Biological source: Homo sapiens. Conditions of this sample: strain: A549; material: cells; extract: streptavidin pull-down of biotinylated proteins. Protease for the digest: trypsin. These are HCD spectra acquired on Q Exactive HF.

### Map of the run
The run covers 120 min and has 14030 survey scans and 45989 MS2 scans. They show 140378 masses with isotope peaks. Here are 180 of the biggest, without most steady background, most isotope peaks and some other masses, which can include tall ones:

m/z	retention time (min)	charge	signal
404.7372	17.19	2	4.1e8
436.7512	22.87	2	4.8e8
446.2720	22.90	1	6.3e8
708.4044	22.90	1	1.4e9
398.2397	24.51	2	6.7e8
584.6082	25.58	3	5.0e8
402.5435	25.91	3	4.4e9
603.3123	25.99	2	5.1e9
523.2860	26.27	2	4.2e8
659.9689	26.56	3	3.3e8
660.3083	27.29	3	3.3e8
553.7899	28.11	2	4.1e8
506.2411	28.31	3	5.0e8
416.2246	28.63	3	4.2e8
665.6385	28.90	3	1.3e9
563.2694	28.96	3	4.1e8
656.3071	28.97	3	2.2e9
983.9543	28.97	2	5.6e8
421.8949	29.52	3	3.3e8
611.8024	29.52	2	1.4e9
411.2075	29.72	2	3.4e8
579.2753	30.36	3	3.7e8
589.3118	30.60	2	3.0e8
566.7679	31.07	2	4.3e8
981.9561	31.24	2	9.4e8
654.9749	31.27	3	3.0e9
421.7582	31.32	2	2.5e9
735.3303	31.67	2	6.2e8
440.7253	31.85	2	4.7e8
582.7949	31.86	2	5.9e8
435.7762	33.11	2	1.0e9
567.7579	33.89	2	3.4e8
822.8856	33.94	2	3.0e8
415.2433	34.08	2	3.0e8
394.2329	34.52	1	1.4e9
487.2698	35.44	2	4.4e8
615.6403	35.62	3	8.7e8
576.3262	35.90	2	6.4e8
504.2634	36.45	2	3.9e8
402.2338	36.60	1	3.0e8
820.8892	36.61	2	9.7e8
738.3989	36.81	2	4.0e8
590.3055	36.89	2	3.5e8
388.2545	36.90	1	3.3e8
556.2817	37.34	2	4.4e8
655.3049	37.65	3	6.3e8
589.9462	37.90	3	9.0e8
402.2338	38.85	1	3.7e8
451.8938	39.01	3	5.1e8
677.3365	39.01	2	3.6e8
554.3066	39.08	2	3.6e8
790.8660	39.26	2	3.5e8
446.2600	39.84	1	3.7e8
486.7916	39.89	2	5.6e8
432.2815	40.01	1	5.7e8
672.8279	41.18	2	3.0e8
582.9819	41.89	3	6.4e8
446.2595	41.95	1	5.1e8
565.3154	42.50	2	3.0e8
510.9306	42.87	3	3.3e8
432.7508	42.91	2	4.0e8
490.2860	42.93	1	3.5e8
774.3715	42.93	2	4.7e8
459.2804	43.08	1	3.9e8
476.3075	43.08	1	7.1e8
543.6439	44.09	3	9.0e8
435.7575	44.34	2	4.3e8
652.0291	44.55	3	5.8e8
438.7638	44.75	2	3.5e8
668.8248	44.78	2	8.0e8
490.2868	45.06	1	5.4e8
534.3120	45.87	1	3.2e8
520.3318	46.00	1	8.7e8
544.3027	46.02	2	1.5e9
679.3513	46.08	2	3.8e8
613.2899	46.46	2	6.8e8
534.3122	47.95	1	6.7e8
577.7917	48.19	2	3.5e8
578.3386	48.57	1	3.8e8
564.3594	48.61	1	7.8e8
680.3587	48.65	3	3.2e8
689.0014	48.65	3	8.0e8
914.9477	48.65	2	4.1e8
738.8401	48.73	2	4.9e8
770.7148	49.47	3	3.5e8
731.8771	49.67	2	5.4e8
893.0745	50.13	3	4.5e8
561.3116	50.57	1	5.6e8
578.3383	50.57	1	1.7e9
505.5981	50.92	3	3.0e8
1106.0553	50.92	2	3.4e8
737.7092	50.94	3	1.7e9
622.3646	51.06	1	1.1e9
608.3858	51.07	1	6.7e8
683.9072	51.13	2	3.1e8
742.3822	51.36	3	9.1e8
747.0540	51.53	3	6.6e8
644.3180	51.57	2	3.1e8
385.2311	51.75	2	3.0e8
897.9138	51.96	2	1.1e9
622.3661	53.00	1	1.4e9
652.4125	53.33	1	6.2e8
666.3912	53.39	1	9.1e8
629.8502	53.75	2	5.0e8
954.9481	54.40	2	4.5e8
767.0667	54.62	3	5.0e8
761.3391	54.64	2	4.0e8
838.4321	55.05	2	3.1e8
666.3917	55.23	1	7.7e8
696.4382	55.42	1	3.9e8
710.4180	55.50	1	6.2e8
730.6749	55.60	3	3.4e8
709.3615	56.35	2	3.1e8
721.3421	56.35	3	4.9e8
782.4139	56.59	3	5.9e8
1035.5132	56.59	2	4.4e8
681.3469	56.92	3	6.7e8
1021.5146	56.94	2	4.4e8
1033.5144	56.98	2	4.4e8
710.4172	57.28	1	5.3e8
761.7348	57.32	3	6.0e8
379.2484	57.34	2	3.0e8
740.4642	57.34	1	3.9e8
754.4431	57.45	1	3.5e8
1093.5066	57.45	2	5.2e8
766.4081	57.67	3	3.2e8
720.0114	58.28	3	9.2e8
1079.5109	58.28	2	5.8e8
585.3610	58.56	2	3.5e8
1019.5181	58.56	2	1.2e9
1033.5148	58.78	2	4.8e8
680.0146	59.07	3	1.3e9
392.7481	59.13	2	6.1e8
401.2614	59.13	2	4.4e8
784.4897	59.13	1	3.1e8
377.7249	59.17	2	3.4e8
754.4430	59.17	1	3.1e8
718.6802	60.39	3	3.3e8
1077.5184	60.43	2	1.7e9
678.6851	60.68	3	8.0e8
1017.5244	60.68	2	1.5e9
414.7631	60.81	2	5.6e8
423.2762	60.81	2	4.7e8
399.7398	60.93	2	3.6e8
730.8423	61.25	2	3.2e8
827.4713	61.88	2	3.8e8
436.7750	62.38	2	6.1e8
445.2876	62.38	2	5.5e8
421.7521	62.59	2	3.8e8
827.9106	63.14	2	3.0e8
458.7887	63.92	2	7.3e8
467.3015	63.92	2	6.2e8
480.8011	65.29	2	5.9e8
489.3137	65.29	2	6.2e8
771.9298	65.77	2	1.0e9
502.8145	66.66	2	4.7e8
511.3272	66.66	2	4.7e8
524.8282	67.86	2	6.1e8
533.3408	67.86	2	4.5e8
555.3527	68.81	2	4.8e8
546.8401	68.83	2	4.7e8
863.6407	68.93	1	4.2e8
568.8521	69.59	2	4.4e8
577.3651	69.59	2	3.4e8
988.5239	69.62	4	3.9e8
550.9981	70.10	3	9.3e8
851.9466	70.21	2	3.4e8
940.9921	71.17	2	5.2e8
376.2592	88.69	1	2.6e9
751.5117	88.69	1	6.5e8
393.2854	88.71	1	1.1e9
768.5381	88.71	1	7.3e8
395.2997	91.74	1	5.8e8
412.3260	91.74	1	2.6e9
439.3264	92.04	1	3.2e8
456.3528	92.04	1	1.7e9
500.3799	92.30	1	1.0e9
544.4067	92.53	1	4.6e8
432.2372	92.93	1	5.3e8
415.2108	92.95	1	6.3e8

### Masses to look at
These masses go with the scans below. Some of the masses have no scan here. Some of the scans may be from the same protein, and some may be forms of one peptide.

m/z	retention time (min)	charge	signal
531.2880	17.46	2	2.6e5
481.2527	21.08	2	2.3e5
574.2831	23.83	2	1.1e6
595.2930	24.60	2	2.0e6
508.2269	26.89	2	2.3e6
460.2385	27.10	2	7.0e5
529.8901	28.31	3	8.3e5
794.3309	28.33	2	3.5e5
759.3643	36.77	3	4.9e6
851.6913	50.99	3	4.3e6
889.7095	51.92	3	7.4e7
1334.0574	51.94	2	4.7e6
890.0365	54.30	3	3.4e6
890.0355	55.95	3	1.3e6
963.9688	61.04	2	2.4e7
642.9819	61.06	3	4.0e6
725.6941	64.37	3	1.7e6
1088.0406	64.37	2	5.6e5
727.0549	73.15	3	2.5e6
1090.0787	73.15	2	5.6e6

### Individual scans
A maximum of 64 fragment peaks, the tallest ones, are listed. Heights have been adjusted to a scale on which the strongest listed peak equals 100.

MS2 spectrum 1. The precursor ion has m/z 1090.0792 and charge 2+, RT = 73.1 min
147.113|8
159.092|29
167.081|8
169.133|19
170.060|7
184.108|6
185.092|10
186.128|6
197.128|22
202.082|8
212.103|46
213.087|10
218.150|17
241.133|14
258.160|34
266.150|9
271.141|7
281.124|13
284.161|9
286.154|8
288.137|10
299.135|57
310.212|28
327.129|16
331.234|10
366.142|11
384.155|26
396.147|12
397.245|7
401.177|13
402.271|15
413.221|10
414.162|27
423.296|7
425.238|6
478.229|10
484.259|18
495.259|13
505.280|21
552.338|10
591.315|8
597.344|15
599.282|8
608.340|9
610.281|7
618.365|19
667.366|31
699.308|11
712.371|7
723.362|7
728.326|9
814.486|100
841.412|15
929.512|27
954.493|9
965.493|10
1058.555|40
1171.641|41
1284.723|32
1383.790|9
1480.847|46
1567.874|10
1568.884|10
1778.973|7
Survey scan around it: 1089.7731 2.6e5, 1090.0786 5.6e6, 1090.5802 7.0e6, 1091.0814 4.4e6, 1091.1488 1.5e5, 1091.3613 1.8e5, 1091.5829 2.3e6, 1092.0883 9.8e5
Fragment matches:
147.113 y_1
218.150 y_2
331.234 y_3
402.271 y_4
505.280 y_5
618.365 y_6
814.486 y_8
929.512 y_9
1058.555 y_10
1171.641 y_11
1284.723 y_12
1383.790 y_13
1480.847 y_14
1567.874 y_15
1778.973 y_17
286.154 b_2
699.308 b_6
258.160 a_2
167.081 int(SP-H2O)
169.133 int(PV-CO)
184.108 int(PN-CO)
185.092 int(SP)
197.128 int(PV)
202.082 int(NS)
212.103 int(PN)
213.087 int(DP)
266.150 int(SPV-H2O)
281.124 int(PNS-H2O)
284.161 int(SPV)
288.137 int(LCA)
299.135 int(PNS)
310.212 int(PVL)
327.129 int(DPN)
397.245 int(SPVL)
413.221 int(PVLC)
414.162 int(DPNS)
423.296 int(PVLL)
425.238 int(DPVL)
484.259 int(PVLCA)
495.259 int(PNSPV)
552.338 int(PVLLE)
597.344 int(PVLCAL)
608.340 int(PNSPVL)
667.366 int(PVLLED)
159.092 imm W
1568.884 y_15 M+1
Proposed peptide: WVDPNSPVLLEDPVLCALAK - 0.99
Protein: Aldo-keto reductase family 1 member C3 (AKR1C3, P42330) (or a close relative)

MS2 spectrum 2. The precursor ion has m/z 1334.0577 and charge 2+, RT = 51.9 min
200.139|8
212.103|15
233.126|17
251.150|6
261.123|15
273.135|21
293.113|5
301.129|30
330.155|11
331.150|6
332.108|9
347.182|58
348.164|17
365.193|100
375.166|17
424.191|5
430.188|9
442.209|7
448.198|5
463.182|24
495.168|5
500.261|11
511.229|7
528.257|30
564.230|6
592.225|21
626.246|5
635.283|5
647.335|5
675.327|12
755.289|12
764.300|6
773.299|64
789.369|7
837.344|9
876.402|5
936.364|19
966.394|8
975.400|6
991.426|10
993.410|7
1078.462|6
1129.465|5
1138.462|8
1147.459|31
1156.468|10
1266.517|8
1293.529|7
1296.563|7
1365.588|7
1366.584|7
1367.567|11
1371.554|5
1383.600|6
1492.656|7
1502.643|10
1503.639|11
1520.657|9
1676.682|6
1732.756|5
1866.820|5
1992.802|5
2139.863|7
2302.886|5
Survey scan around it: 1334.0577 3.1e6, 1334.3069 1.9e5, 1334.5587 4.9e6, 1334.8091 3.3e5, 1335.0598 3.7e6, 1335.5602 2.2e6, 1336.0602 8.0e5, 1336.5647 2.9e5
Fragment matches:
773.299 y_6
936.364 y_7
1147.459 y_9
1371.554 y_11
1676.682 y_14
1992.802 y_17
2139.863 y_18
365.193 b_3
528.257 b_4
675.327 b_5
789.369 b_6
876.402 b_7
991.426 b_8
1078.462 b_9
1296.563 b_11
1383.600 b_12
1520.657 b_13
293.113 y_2-H2O
495.168 y_4-H2O
755.289 y_6-H2O
1266.517 y_10-H2O
347.182 b_3-H2O
348.164 b_3-NH3
511.229 b_4-NH3
1365.588 b_12-H2O
1366.584 b_12-NH3
1502.643 b_13-H2O
1503.639 b_13-NH3
200.139 a_2
500.261 a_4
647.335 a_5
1492.656 a_13
212.103 int(PN)
233.126 int(YP-CO)
251.150 int(LH)
261.123 int(YP)
273.135 int(HY-CO)
301.129 int(HY)
332.108 int(SDE)
375.166 int(PNY)
448.198 int(HYF)
463.182 int(PYSD)
592.225 int(PYSDE)
635.283 int(PNYPY)
Proposed peptide: NLHYFNSDSFASHPNYPYSDEY - 0.99
Protein: Aldo-keto reductase family 1 member C3 (AKR1C3, P42330)

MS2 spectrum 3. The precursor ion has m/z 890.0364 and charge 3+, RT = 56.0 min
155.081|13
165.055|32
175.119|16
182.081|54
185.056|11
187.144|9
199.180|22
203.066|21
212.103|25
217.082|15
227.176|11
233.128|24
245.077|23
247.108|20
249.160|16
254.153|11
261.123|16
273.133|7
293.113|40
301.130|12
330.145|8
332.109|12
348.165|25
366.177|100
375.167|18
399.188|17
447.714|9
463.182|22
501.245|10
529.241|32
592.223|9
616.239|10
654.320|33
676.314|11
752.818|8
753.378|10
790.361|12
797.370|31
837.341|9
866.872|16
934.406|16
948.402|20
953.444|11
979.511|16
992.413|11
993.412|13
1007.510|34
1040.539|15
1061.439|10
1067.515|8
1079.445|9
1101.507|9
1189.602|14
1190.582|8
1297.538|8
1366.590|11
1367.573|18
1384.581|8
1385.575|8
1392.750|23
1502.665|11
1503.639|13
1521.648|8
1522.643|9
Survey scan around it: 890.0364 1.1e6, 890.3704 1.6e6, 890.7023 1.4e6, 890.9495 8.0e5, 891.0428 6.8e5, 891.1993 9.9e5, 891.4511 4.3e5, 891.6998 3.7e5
Compared with scan 2, the neutral mass is about 0.99 Da heavier. Shifted by that mass: that scan's b_3 to 366.177, b_4 to 529.241, b_5 to 676.314, b_8 to 992.413, b_9 to 1079.445.
Fragment matches:
182.081 y_1
366.177 b_3
529.241 b_4
676.314 b_5
992.413 b_8
1079.445 b_9
1297.538 b_11
1384.581 b_12
1521.648 b_13
866.872 b_15++
948.402 b_16++
293.113 y_2-H2O
348.165 b_3-H2O
330.145 b_5-NH3++
1061.439 b_9-H2O
1503.639 b_13-H2O
752.818 b_13-NH3++
501.245 a_4
332.109 int(SDE)
375.167 int(PNY)
463.182 int(PYSD)
592.223 int(PYSDE)
993.412 b_8 M+1
1385.575 b_12 M+1
1522.643 b_13 M+1
Proposed peptide: N(deam)LHYFNSDSFASHPNYPYSDEY - 0.98
Protein: Aldo-keto reductase family 1 member C3 (AKR1C3, P42330)

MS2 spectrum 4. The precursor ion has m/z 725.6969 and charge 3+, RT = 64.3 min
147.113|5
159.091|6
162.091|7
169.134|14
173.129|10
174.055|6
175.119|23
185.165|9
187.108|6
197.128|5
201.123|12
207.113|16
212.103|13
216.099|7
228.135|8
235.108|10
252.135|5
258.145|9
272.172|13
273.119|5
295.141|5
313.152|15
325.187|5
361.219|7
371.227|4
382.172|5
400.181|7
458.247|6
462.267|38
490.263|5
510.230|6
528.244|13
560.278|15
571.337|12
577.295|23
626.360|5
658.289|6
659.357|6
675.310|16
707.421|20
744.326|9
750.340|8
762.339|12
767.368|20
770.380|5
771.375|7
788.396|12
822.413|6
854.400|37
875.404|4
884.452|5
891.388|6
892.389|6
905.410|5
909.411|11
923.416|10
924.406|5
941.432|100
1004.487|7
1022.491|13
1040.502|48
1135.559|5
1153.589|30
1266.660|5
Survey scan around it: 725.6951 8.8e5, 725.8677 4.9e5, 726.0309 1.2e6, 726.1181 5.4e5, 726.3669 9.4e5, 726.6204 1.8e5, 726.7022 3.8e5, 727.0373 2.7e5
Fragment matches:
175.119 y_1
361.219 y_3
462.267 y_4
577.295 y_5
767.368 y_6
854.400 y_7
941.432 y_8
1040.502 y_9
1153.589 y_10
1266.660 y_11
235.108 b_2
762.339 b_7
909.411 b_8
1022.491 b_9
750.340 y_6-NH3
923.416 y_8-H2O
924.406 y_8-NH3
744.326 b_7-H2O
892.389 b_8-NH3
1004.487 b_9-H2O
207.113 a_2
187.108 int(VS)
212.103 int(PN)
216.099 int(NT)
295.141 int(PNT-H2O)
313.152 int(PNT)
400.181 int(SPNT)
528.244 int(PNTSQ)
675.310 int(PNTSQF)
159.091 imm W
Proposed peptide: FSPNTSQFLLVSSW(kyn)DTSVR - 0.90
Protein: Mitotic checkpoint protein BUB3 (BUB3, O43684)

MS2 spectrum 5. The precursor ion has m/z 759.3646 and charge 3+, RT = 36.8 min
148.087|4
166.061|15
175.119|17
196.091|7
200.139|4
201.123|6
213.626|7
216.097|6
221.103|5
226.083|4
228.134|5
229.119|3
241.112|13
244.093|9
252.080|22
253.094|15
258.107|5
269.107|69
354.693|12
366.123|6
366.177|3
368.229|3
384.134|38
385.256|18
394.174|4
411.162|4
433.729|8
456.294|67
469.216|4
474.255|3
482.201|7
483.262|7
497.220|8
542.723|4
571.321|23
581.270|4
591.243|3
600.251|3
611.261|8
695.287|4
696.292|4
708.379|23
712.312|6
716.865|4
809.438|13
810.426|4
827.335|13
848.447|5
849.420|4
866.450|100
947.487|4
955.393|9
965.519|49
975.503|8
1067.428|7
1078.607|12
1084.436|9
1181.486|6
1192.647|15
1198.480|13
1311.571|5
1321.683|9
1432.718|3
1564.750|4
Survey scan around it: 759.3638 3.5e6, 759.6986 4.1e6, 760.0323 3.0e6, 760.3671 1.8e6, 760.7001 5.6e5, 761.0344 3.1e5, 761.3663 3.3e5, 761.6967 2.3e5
Fragment matches:
175.119 y_1
385.256 y_3
456.294 y_4
571.321 y_5
708.379 y_6
354.693 y_6++
866.450 y_8
433.729 y_8++
965.519 y_9
483.262 y_9++
1078.607 y_10
1192.647 y_11
1321.683 y_12
269.107 b_2
384.134 b_3
497.220 b_4
611.261 b_5
712.312 b_6
827.335 b_7
955.393 b_8
1084.436 b_9
542.723 b_9++
1198.480 b_10
1311.571 b_11
368.229 y_3-NH3
848.447 y_8-H2O
849.420 y_8-NH3
474.255 y_9-H2O++
1432.718 y_13-NH3
716.865 y_13-NH3++
366.123 b_3-H2O
695.287 b_6-NH3
241.112 a_2
200.139 int(LN-CO)
201.123 int(DL-CO)
216.097 int(NT)
228.134 int(LN)
229.119 int(DL)
244.093 int(DQ)
253.094 int(HD)
258.107 int(QE)
366.177 int(HDL)
411.162 int(GTHD)
Proposed peptide: MHDLNTDQENLVGTHDAPIR - 0.99
Protein: Mitotic checkpoint protein BUB3 (BUB3, O43684)

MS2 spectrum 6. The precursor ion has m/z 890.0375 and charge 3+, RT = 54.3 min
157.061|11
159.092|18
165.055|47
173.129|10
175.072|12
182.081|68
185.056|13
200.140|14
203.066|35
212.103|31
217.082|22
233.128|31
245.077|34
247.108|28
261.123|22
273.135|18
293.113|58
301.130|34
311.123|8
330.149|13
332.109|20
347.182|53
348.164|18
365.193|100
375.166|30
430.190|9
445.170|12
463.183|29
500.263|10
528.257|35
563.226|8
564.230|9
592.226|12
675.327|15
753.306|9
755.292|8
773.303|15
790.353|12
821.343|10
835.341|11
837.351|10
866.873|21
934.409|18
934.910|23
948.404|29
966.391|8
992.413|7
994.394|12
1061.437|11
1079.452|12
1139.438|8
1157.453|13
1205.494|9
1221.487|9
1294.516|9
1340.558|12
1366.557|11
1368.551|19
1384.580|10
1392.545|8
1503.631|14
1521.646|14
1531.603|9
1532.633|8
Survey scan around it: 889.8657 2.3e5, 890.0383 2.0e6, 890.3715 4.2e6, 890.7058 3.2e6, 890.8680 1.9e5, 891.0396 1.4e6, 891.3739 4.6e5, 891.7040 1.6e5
Same precursor as scan 3, but 2 min earlier. A modification may sit on another residue here, which would move the fragments between the two sites. The peaks in common include scan 3's b_8, b_9, b_12, b_13, b_15++, b_16++ and y_1.
Fragment matches:
182.081 y_1
311.123 y_2
773.303 y_6
365.193 b_3
528.257 b_4
675.327 b_5
790.353 b_6
992.413 b_8
1079.452 b_9
1384.580 b_12
1521.646 b_13
866.873 b_15++
948.404 b_16++
293.113 y_2-H2O
755.292 y_6-H2O
347.182 b_3-H2O
348.164 b_3-NH3
430.190 b_7-H2O++
1061.437 b_9-H2O
1503.631 b_13-H2O
200.140 a_2
500.263 a_4
175.072 int(N(deam)S-CO)
185.056 int(N(deam)S-H2O)
203.066 int(N(deam)S)
212.103 int(PN)
217.082 int(DE-CO)
233.128 int(YP-CO)
245.077 int(DE)
261.123 int(YP)
273.135 int(HY-CO)
301.130 int(HY)
332.109 int(SDE)
375.166 int(PNY)
463.183 int(PYSD)
563.226 int(HYFN(deam))
592.226 int(PYSDE)
Proposed peptide: NLHYFN(deam)SDSFASHPNYPYSDEY - 0.99
Protein: Aldo-keto reductase family 1 member C3 (AKR1C3, P42330)

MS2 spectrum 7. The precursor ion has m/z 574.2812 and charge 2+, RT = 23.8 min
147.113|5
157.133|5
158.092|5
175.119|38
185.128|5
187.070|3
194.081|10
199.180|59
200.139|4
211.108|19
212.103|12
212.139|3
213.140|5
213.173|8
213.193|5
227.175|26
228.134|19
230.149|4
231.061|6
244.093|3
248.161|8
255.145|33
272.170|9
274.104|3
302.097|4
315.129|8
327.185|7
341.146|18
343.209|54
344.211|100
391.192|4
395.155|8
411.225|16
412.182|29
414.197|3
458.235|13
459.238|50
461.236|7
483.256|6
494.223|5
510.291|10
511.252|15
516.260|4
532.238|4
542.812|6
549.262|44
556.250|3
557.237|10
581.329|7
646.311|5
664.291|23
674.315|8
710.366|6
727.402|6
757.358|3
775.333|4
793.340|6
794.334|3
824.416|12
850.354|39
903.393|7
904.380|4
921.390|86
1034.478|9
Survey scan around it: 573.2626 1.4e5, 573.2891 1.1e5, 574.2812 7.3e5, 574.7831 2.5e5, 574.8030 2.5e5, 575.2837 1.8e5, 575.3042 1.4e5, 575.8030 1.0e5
Fragment matches:
175.119 y_1
391.192 y_3
549.262 y_5
664.291 y_6
793.340 y_7
850.354 y_8
921.390 y_9
1034.478 y_10
227.175 b_2
158.092 y_1-NH3
532.238 y_5-NH3
199.180 a_2
274.104 int(DGT)
302.097 int(GED)
Proposed peptide: LLAGEDGTSER - 0.99
Protein: LIM and calponin homology domains-containing protein 1 (LIMCH1, Q9UPQ0)
Probably co-isolated: VQPNEAVYTK [z=2] - y_1 147.113, b_2 228.134, y_2 248.161, y_3 411.225, y_4 510.291, y_5 581.329, y_7 824.416

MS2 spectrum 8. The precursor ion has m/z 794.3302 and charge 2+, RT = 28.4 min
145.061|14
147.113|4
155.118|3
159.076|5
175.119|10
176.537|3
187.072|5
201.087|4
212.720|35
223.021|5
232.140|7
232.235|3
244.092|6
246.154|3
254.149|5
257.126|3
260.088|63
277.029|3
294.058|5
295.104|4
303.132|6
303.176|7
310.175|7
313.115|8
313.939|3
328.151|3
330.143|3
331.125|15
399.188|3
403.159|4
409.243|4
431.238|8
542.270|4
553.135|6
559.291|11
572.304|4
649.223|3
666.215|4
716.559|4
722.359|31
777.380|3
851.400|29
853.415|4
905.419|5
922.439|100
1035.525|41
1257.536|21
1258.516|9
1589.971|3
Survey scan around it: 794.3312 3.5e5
Fragment matches:
175.119 y_1
232.140 y_2
303.176 y_3
431.238 y_4
559.291 y_5
722.359 y_6
851.400 y_7
922.439 y_8
1035.525 y_9
1257.536 y_10
145.061 b_2
260.088 b_3
331.125 b_4
553.135 b_5
542.270 y_5-NH3
905.419 y_8-NH3
313.115 b_4-H2O
303.132 a_4
159.076 int(DA-CO)
187.072 int(DA)
201.087 int(AE)
244.092 int(GDA)
257.126 int(QQ)
294.058 int(AC(cys))
Proposed peptide: SGDAC(cys)IAEYQQAGR - 0.90
Protein: Bifunctional ligase/repressor BirA (birA, P06709, Escherichia coli), a common contaminant

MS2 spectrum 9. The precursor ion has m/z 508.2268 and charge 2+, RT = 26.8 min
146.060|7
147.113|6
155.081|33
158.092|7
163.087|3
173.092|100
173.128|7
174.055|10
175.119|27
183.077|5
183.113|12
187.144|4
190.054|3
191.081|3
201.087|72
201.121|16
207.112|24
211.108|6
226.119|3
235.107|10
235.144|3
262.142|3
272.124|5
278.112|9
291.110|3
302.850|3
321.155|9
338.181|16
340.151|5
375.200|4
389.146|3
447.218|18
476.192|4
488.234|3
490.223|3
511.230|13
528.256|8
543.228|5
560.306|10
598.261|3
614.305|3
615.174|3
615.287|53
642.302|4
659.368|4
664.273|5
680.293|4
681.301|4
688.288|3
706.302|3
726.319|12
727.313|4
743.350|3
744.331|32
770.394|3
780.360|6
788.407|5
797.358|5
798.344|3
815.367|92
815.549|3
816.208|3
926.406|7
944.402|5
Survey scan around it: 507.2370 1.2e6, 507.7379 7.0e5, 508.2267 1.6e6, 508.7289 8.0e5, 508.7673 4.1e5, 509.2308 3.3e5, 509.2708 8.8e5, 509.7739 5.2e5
Fragment matches:
175.119 y_1
338.181 y_2
528.256 y_3
615.287 y_4
744.331 y_5
815.367 y_6
944.402 y_7
201.087 b_2
272.124 b_3
158.092 y_1-NH3
321.155 y_2-NH3
511.230 y_3-NH3
598.261 y_4-NH3
726.319 y_5-H2O
797.358 y_6-H2O
798.344 y_6-NH3
926.406 y_7-H2O
183.077 b_2-H2O
173.092 a_2
278.112 int(SW(kyn))
Proposed peptide: AEAESW(kyn)YR - 0.90
Protein: Keratin, type II cuticular Hb6 (KRT86, O43790) (or a close relative), a common contaminant

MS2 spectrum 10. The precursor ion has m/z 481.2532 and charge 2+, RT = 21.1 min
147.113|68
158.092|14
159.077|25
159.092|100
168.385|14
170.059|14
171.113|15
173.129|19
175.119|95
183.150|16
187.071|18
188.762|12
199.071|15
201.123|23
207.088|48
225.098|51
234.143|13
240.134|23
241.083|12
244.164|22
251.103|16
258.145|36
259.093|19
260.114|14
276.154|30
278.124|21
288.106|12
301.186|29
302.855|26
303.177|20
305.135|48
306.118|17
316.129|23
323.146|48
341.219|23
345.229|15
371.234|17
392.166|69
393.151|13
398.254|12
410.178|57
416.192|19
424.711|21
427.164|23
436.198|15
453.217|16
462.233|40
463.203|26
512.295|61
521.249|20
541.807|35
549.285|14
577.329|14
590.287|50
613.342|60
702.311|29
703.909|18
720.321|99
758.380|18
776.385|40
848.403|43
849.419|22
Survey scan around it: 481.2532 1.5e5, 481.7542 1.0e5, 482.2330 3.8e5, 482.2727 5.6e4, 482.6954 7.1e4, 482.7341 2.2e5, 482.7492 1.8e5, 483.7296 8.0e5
Fragment matches:
147.113 y_1
276.154 y_2
462.233 y_3
720.321 y_5
848.403 y_6
424.711 y_6++
371.234 b_3
258.145 y_2-H2O
702.311 y_5-H2O
416.192 y_6-NH3++
159.092 imm W
Proposed peptide: LKEEWEK - 0.95
Protein: LIM and calponin homology domains-containing protein 1 (LIMCH1, Q9UPQ0)

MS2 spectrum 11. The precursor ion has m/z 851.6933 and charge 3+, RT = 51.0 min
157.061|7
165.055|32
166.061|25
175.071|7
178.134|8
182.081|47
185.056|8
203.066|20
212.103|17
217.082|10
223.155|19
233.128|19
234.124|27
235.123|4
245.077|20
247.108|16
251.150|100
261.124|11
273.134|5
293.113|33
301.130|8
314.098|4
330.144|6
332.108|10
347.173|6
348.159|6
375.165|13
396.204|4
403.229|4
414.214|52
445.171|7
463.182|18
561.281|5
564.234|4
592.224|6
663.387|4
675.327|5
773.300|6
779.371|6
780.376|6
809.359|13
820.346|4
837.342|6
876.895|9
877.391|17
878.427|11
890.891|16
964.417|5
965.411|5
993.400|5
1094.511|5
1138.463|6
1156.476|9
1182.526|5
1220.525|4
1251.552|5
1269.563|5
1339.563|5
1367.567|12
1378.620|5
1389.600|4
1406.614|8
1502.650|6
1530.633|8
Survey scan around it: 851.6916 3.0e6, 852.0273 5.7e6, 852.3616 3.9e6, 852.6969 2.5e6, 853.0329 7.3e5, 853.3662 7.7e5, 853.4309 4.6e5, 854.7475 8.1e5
Against scan 2, this peptide measures about 114.04 Da lighter. Recurring here: scan 2's y_6. Moved by the same mass: that scan's b_3 to 251.150 (b_2 here), b_4 to 414.214 (b_3 here), b_5 to 561.281 (b_4 here), b_6 to 675.327 (b_5 here), b_8 to 877.391 (b_7 here).
Fragment matches:
182.081 y_1
773.300 y_6
251.150 b_2
414.214 b_3
561.281 b_4
675.327 b_5
877.391 b_7
964.417 b_8
1182.526 b_10
1269.563 b_11
1406.614 b_12
809.359 b_14++
890.891 b_15++
293.113 y_2-H2O
396.204 b_3-H2O
1251.552 b_11-H2O
1389.600 b_12-NH3
223.155 a_2
1378.620 a_12
175.071 int(SD-CO)
185.056 int(SD-H2O)
203.066 int(SD)
212.103 int(PN)
217.082 int(DE-CO)
233.128 int(YP-CO)
245.077 int(DE)
261.124 int(YP)
273.134 int(HY-CO)
301.130 int(HY)
314.098 int(SDE-H2O)
330.144 int(PYS-H2O)
332.108 int(SDE)
348.159 int(PYS)
375.165 int(PNY)
463.182 int(PYSD)
592.224 int(PYSDE)
Proposed peptide: LHYFNSDSFASHPNYPYSDEY - 0.99
Protein: Aldo-keto reductase family 1 member C3 (AKR1C3, P42330)

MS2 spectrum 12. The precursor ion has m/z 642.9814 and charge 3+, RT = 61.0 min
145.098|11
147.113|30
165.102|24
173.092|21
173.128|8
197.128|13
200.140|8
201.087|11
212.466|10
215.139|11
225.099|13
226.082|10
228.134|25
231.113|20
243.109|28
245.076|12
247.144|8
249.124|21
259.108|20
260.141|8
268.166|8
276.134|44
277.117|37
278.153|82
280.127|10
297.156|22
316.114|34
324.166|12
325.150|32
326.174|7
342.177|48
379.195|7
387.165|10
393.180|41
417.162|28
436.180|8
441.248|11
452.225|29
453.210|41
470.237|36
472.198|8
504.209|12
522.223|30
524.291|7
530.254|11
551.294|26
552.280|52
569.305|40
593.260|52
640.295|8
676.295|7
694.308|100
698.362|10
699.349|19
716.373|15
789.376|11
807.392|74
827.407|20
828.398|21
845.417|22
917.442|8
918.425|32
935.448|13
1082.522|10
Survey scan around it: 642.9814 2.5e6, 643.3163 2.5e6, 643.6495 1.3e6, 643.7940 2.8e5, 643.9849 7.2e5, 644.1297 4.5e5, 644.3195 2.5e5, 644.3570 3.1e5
Fragment matches:
147.113 y_1
278.153 y_2
393.180 y_3
522.223 y_4
593.260 y_5
694.308 y_6
807.392 y_7
935.448 y_8
1082.522 y_9
243.109 b_2
342.177 b_3
470.237 b_4
569.305 b_5
716.373 b_6
845.417 b_7
260.141 y_2-H2O
504.209 y_4-H2O
676.295 y_6-H2O
789.376 y_7-H2O
917.442 y_8-H2O
918.425 y_8-NH3
225.099 b_2-H2O
226.082 b_2-NH3
324.166 b_3-H2O
325.150 b_3-NH3
452.225 b_4-H2O
453.210 b_4-NH3
551.294 b_5-H2O
552.280 b_5-NH3
698.362 b_6-H2O
699.349 b_6-NH3
827.407 b_7-H2O
145.098 int(TA-CO)
173.092 int(TA)
197.128 int(LT-H2O)
200.140 int(VQ-CO)
201.087 int(AE)
215.139 int(LT)
228.134 int(VQ)
245.076 int(ED)
247.144 int(VF)
249.124 int(FE-CO)
259.108 int(FE-H2O)
276.134 int(FQ)
277.117 int(FE)
316.114 int(AED)
417.162 int(TAED)
441.248 int(NVQV)
Proposed peptide: QNVQVFEFQLTAEDMK - 0.99
Protein: Aldo-keto reductase family 1 member C3 (AKR1C3, P42330)

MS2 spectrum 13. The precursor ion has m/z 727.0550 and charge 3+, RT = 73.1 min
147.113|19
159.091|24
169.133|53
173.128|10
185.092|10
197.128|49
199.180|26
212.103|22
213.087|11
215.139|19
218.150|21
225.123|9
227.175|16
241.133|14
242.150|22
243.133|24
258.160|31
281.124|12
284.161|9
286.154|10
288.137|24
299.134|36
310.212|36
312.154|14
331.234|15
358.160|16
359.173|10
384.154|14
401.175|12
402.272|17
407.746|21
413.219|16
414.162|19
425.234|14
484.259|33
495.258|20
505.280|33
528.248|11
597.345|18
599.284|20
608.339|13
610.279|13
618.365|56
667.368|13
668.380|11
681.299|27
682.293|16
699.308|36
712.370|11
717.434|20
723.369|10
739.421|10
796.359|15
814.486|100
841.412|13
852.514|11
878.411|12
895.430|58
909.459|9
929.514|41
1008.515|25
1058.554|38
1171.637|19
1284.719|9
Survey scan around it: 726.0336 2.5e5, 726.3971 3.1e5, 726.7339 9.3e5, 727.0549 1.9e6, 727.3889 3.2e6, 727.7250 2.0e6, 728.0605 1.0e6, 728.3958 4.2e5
Same neutral mass as scan 1, in a different charge state and at about the same time. Shared peaks include scan 1's y_4, y_5, y_6, y_8, y_9, y_10, y_11 and y_12.
Fragment matches:
147.113 y_1
218.150 y_2
331.234 y_3
402.272 y_4
505.280 y_5
618.365 y_6
717.434 y_7
814.486 y_8
407.746 y_8++
929.514 y_9
1058.554 y_10
1171.637 y_11
1284.719 y_12
286.154 b_2
699.308 b_6
796.359 b_7
895.430 b_8
1008.515 b_9
681.299 b_6-H2O
878.411 b_8-NH3
258.160 a_2
169.133 int(PV-CO)
185.092 int(SP)
197.128 int(PV)
199.180 int(LL-CO)
212.103 int(PN)
213.087 int(DP)
215.139 int(LE-CO)
225.123 int(LE-H2O)
227.175 int(LL)
243.133 int(LE)
281.124 int(PNS-H2O)
284.161 int(SPV)
288.137 int(LCA)
299.134 int(PNS)
310.212 int(PVL)
312.154 int(VDP)
358.160 int(LED)
359.173 int(CALA)
413.219 int(PVLC)
414.162 int(DPNS)
484.259 int(PVLCA)
495.258 int(PNSPV)
597.345 int(PVLCAL)
608.339 int(PNSPVL)
667.368 int(PVLLED)
159.091 imm W
Proposed peptide: WVDPNSPVLLEDPVLCALAK - 0.99
Protein: Aldo-keto reductase family 1 member C3 (AKR1C3, P42330) (or a close relative)

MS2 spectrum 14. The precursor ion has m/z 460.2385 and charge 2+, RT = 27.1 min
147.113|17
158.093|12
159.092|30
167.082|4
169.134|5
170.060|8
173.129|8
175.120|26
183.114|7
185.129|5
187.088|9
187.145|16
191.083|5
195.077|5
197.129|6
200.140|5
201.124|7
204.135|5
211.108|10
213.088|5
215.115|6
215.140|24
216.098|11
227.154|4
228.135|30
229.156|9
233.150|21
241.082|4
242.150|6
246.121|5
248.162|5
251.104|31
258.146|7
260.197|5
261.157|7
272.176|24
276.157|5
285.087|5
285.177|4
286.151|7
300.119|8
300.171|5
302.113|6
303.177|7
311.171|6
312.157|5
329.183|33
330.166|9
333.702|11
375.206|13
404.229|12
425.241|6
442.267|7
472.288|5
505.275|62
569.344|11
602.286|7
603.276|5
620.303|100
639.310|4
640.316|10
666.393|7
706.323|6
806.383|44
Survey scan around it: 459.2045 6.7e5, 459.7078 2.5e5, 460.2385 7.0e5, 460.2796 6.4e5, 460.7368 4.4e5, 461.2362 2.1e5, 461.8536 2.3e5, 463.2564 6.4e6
Fragment matches:
175.120 y_1
303.177 y_3
404.229 y_4
505.275 y_5
620.303 y_6
806.383 y_7
300.171 b_2
158.093 y_1-NH3
215.115 y_2-NH3
286.151 y_3-NH3
602.286 y_6-H2O
603.276 y_6-NH3
272.176 a_2
302.113 int(WD)
159.092 imm W
Proposed peptide: IWDTTAGR - 0.90
Protein: Notchless protein homolog 1 (NLE1, Q9NVX2)

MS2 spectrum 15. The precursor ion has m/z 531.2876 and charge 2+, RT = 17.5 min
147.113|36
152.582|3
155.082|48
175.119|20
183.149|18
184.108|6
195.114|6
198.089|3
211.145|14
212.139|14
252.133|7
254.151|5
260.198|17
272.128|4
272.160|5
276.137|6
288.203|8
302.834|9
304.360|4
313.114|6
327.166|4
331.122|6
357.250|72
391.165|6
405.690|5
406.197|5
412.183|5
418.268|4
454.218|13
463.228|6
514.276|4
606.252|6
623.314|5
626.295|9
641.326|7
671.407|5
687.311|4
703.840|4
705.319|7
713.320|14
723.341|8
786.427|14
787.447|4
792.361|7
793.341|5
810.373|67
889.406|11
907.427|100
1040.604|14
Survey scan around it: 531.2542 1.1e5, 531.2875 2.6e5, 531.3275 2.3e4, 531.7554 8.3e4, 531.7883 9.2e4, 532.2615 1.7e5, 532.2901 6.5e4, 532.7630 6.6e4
Fragment matches:
147.113 y_1
260.198 y_2
357.250 y_3
671.407 y_6
786.427 y_7
276.137 b_2
391.165 b_3
606.252 b_5
705.319 b_6
212.139 b_2-CH4SO
327.166 b_3-CH4SO
641.326 b_6-CH4SO
687.311 b_6-H2O
313.114 int(DNT-H2O)
331.122 int(DNT)
Proposed peptide: M(ox)KDNTVPLK - 0.99
Protein: Bifunctional ligase/repressor BirA (birA, P06709, Escherichia coli), a common contaminant
Probably co-isolated: GPPPSYGGSSR [z=2] - b_2 155.082, y_1 175.119, b_3 252.133, y_5 463.228, b_8 713.320, y_8 810.373, y_9 907.427

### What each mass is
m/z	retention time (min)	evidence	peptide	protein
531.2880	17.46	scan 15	M(ox)KDNTVPLK	birA of Escherichia coli, a contaminant
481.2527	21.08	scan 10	LKEEWEK	LIMCH1
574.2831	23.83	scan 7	LLAGEDGTSER	LIMCH1
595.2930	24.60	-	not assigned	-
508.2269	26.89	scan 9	AEAESW(kyn)YR	KRT86 (or a close relative), a contaminant
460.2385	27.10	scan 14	IWDTTAGR	NLE1
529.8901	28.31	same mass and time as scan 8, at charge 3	SGDAC(cys)IAEYQQAGR	birA of Escherichia coli, a contaminant
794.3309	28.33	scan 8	SGDAC(cys)IAEYQQAGR	birA of Escherichia coli, a contaminant
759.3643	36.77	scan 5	MHDLNTDQENLVGTHDAPIR	BUB3
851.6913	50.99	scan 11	LHYFNSDSFASHPNYPYSDEY	AKR1C3
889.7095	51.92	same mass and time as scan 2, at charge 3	NLHYFNSDSFASHPNYPYSDEY	AKR1C3
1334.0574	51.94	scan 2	NLHYFNSDSFASHPNYPYSDEY	AKR1C3
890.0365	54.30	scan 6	NLHYFN(deam)SDSFASHPNYPYSDEY	AKR1C3
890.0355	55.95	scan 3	N(deam)LHYFNSDSFASHPNYPYSDEY	AKR1C3
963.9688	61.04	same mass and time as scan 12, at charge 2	QNVQVFEFQLTAEDMK	AKR1C3
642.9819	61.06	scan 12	QNVQVFEFQLTAEDMK	AKR1C3
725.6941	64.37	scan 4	FSPNTSQFLLVSSW(kyn)DTSVR	BUB3
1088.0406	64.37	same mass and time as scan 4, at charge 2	FSPNTSQFLLVSSW(kyn)DTSVR	BUB3
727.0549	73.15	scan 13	WVDPNSPVLLEDPVLCALAK	AKR1C3 (or a close relative)
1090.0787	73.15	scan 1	WVDPNSPVLLEDPVLCALAK	AKR1C3 (or a close relative)

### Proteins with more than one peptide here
- Scans 1, 2, 3, 6, 11, 12 and 13: 4 peptides of Aldo-keto reductase family 1 member C3 (AKR1C3, P42330). These scans cover residues 227-246, 279-294 and 302-323 of its 323 residues. 1 of the peptides could also come from a close relative.
- Scans 4 and 5: 2 peptides of Mitotic checkpoint protein BUB3 (BUB3, O43684). These scans cover residues 22-40 and 81-100 of its 328 residues.
- Scans 7 and 10: 2 peptides of LIM and calponin homology domains-containing protein 1 (LIMCH1, Q9UPQ0). These scans cover residues 395-405 and 799-805 of its 1083 residues.
- Scans 8 and 15: 2 peptides of Bifunctional ligase/repressor BirA (birA, P06709, Escherichia coli), a common contaminant. These scans cover residues 1-9 and 103-116 of its 321 residues.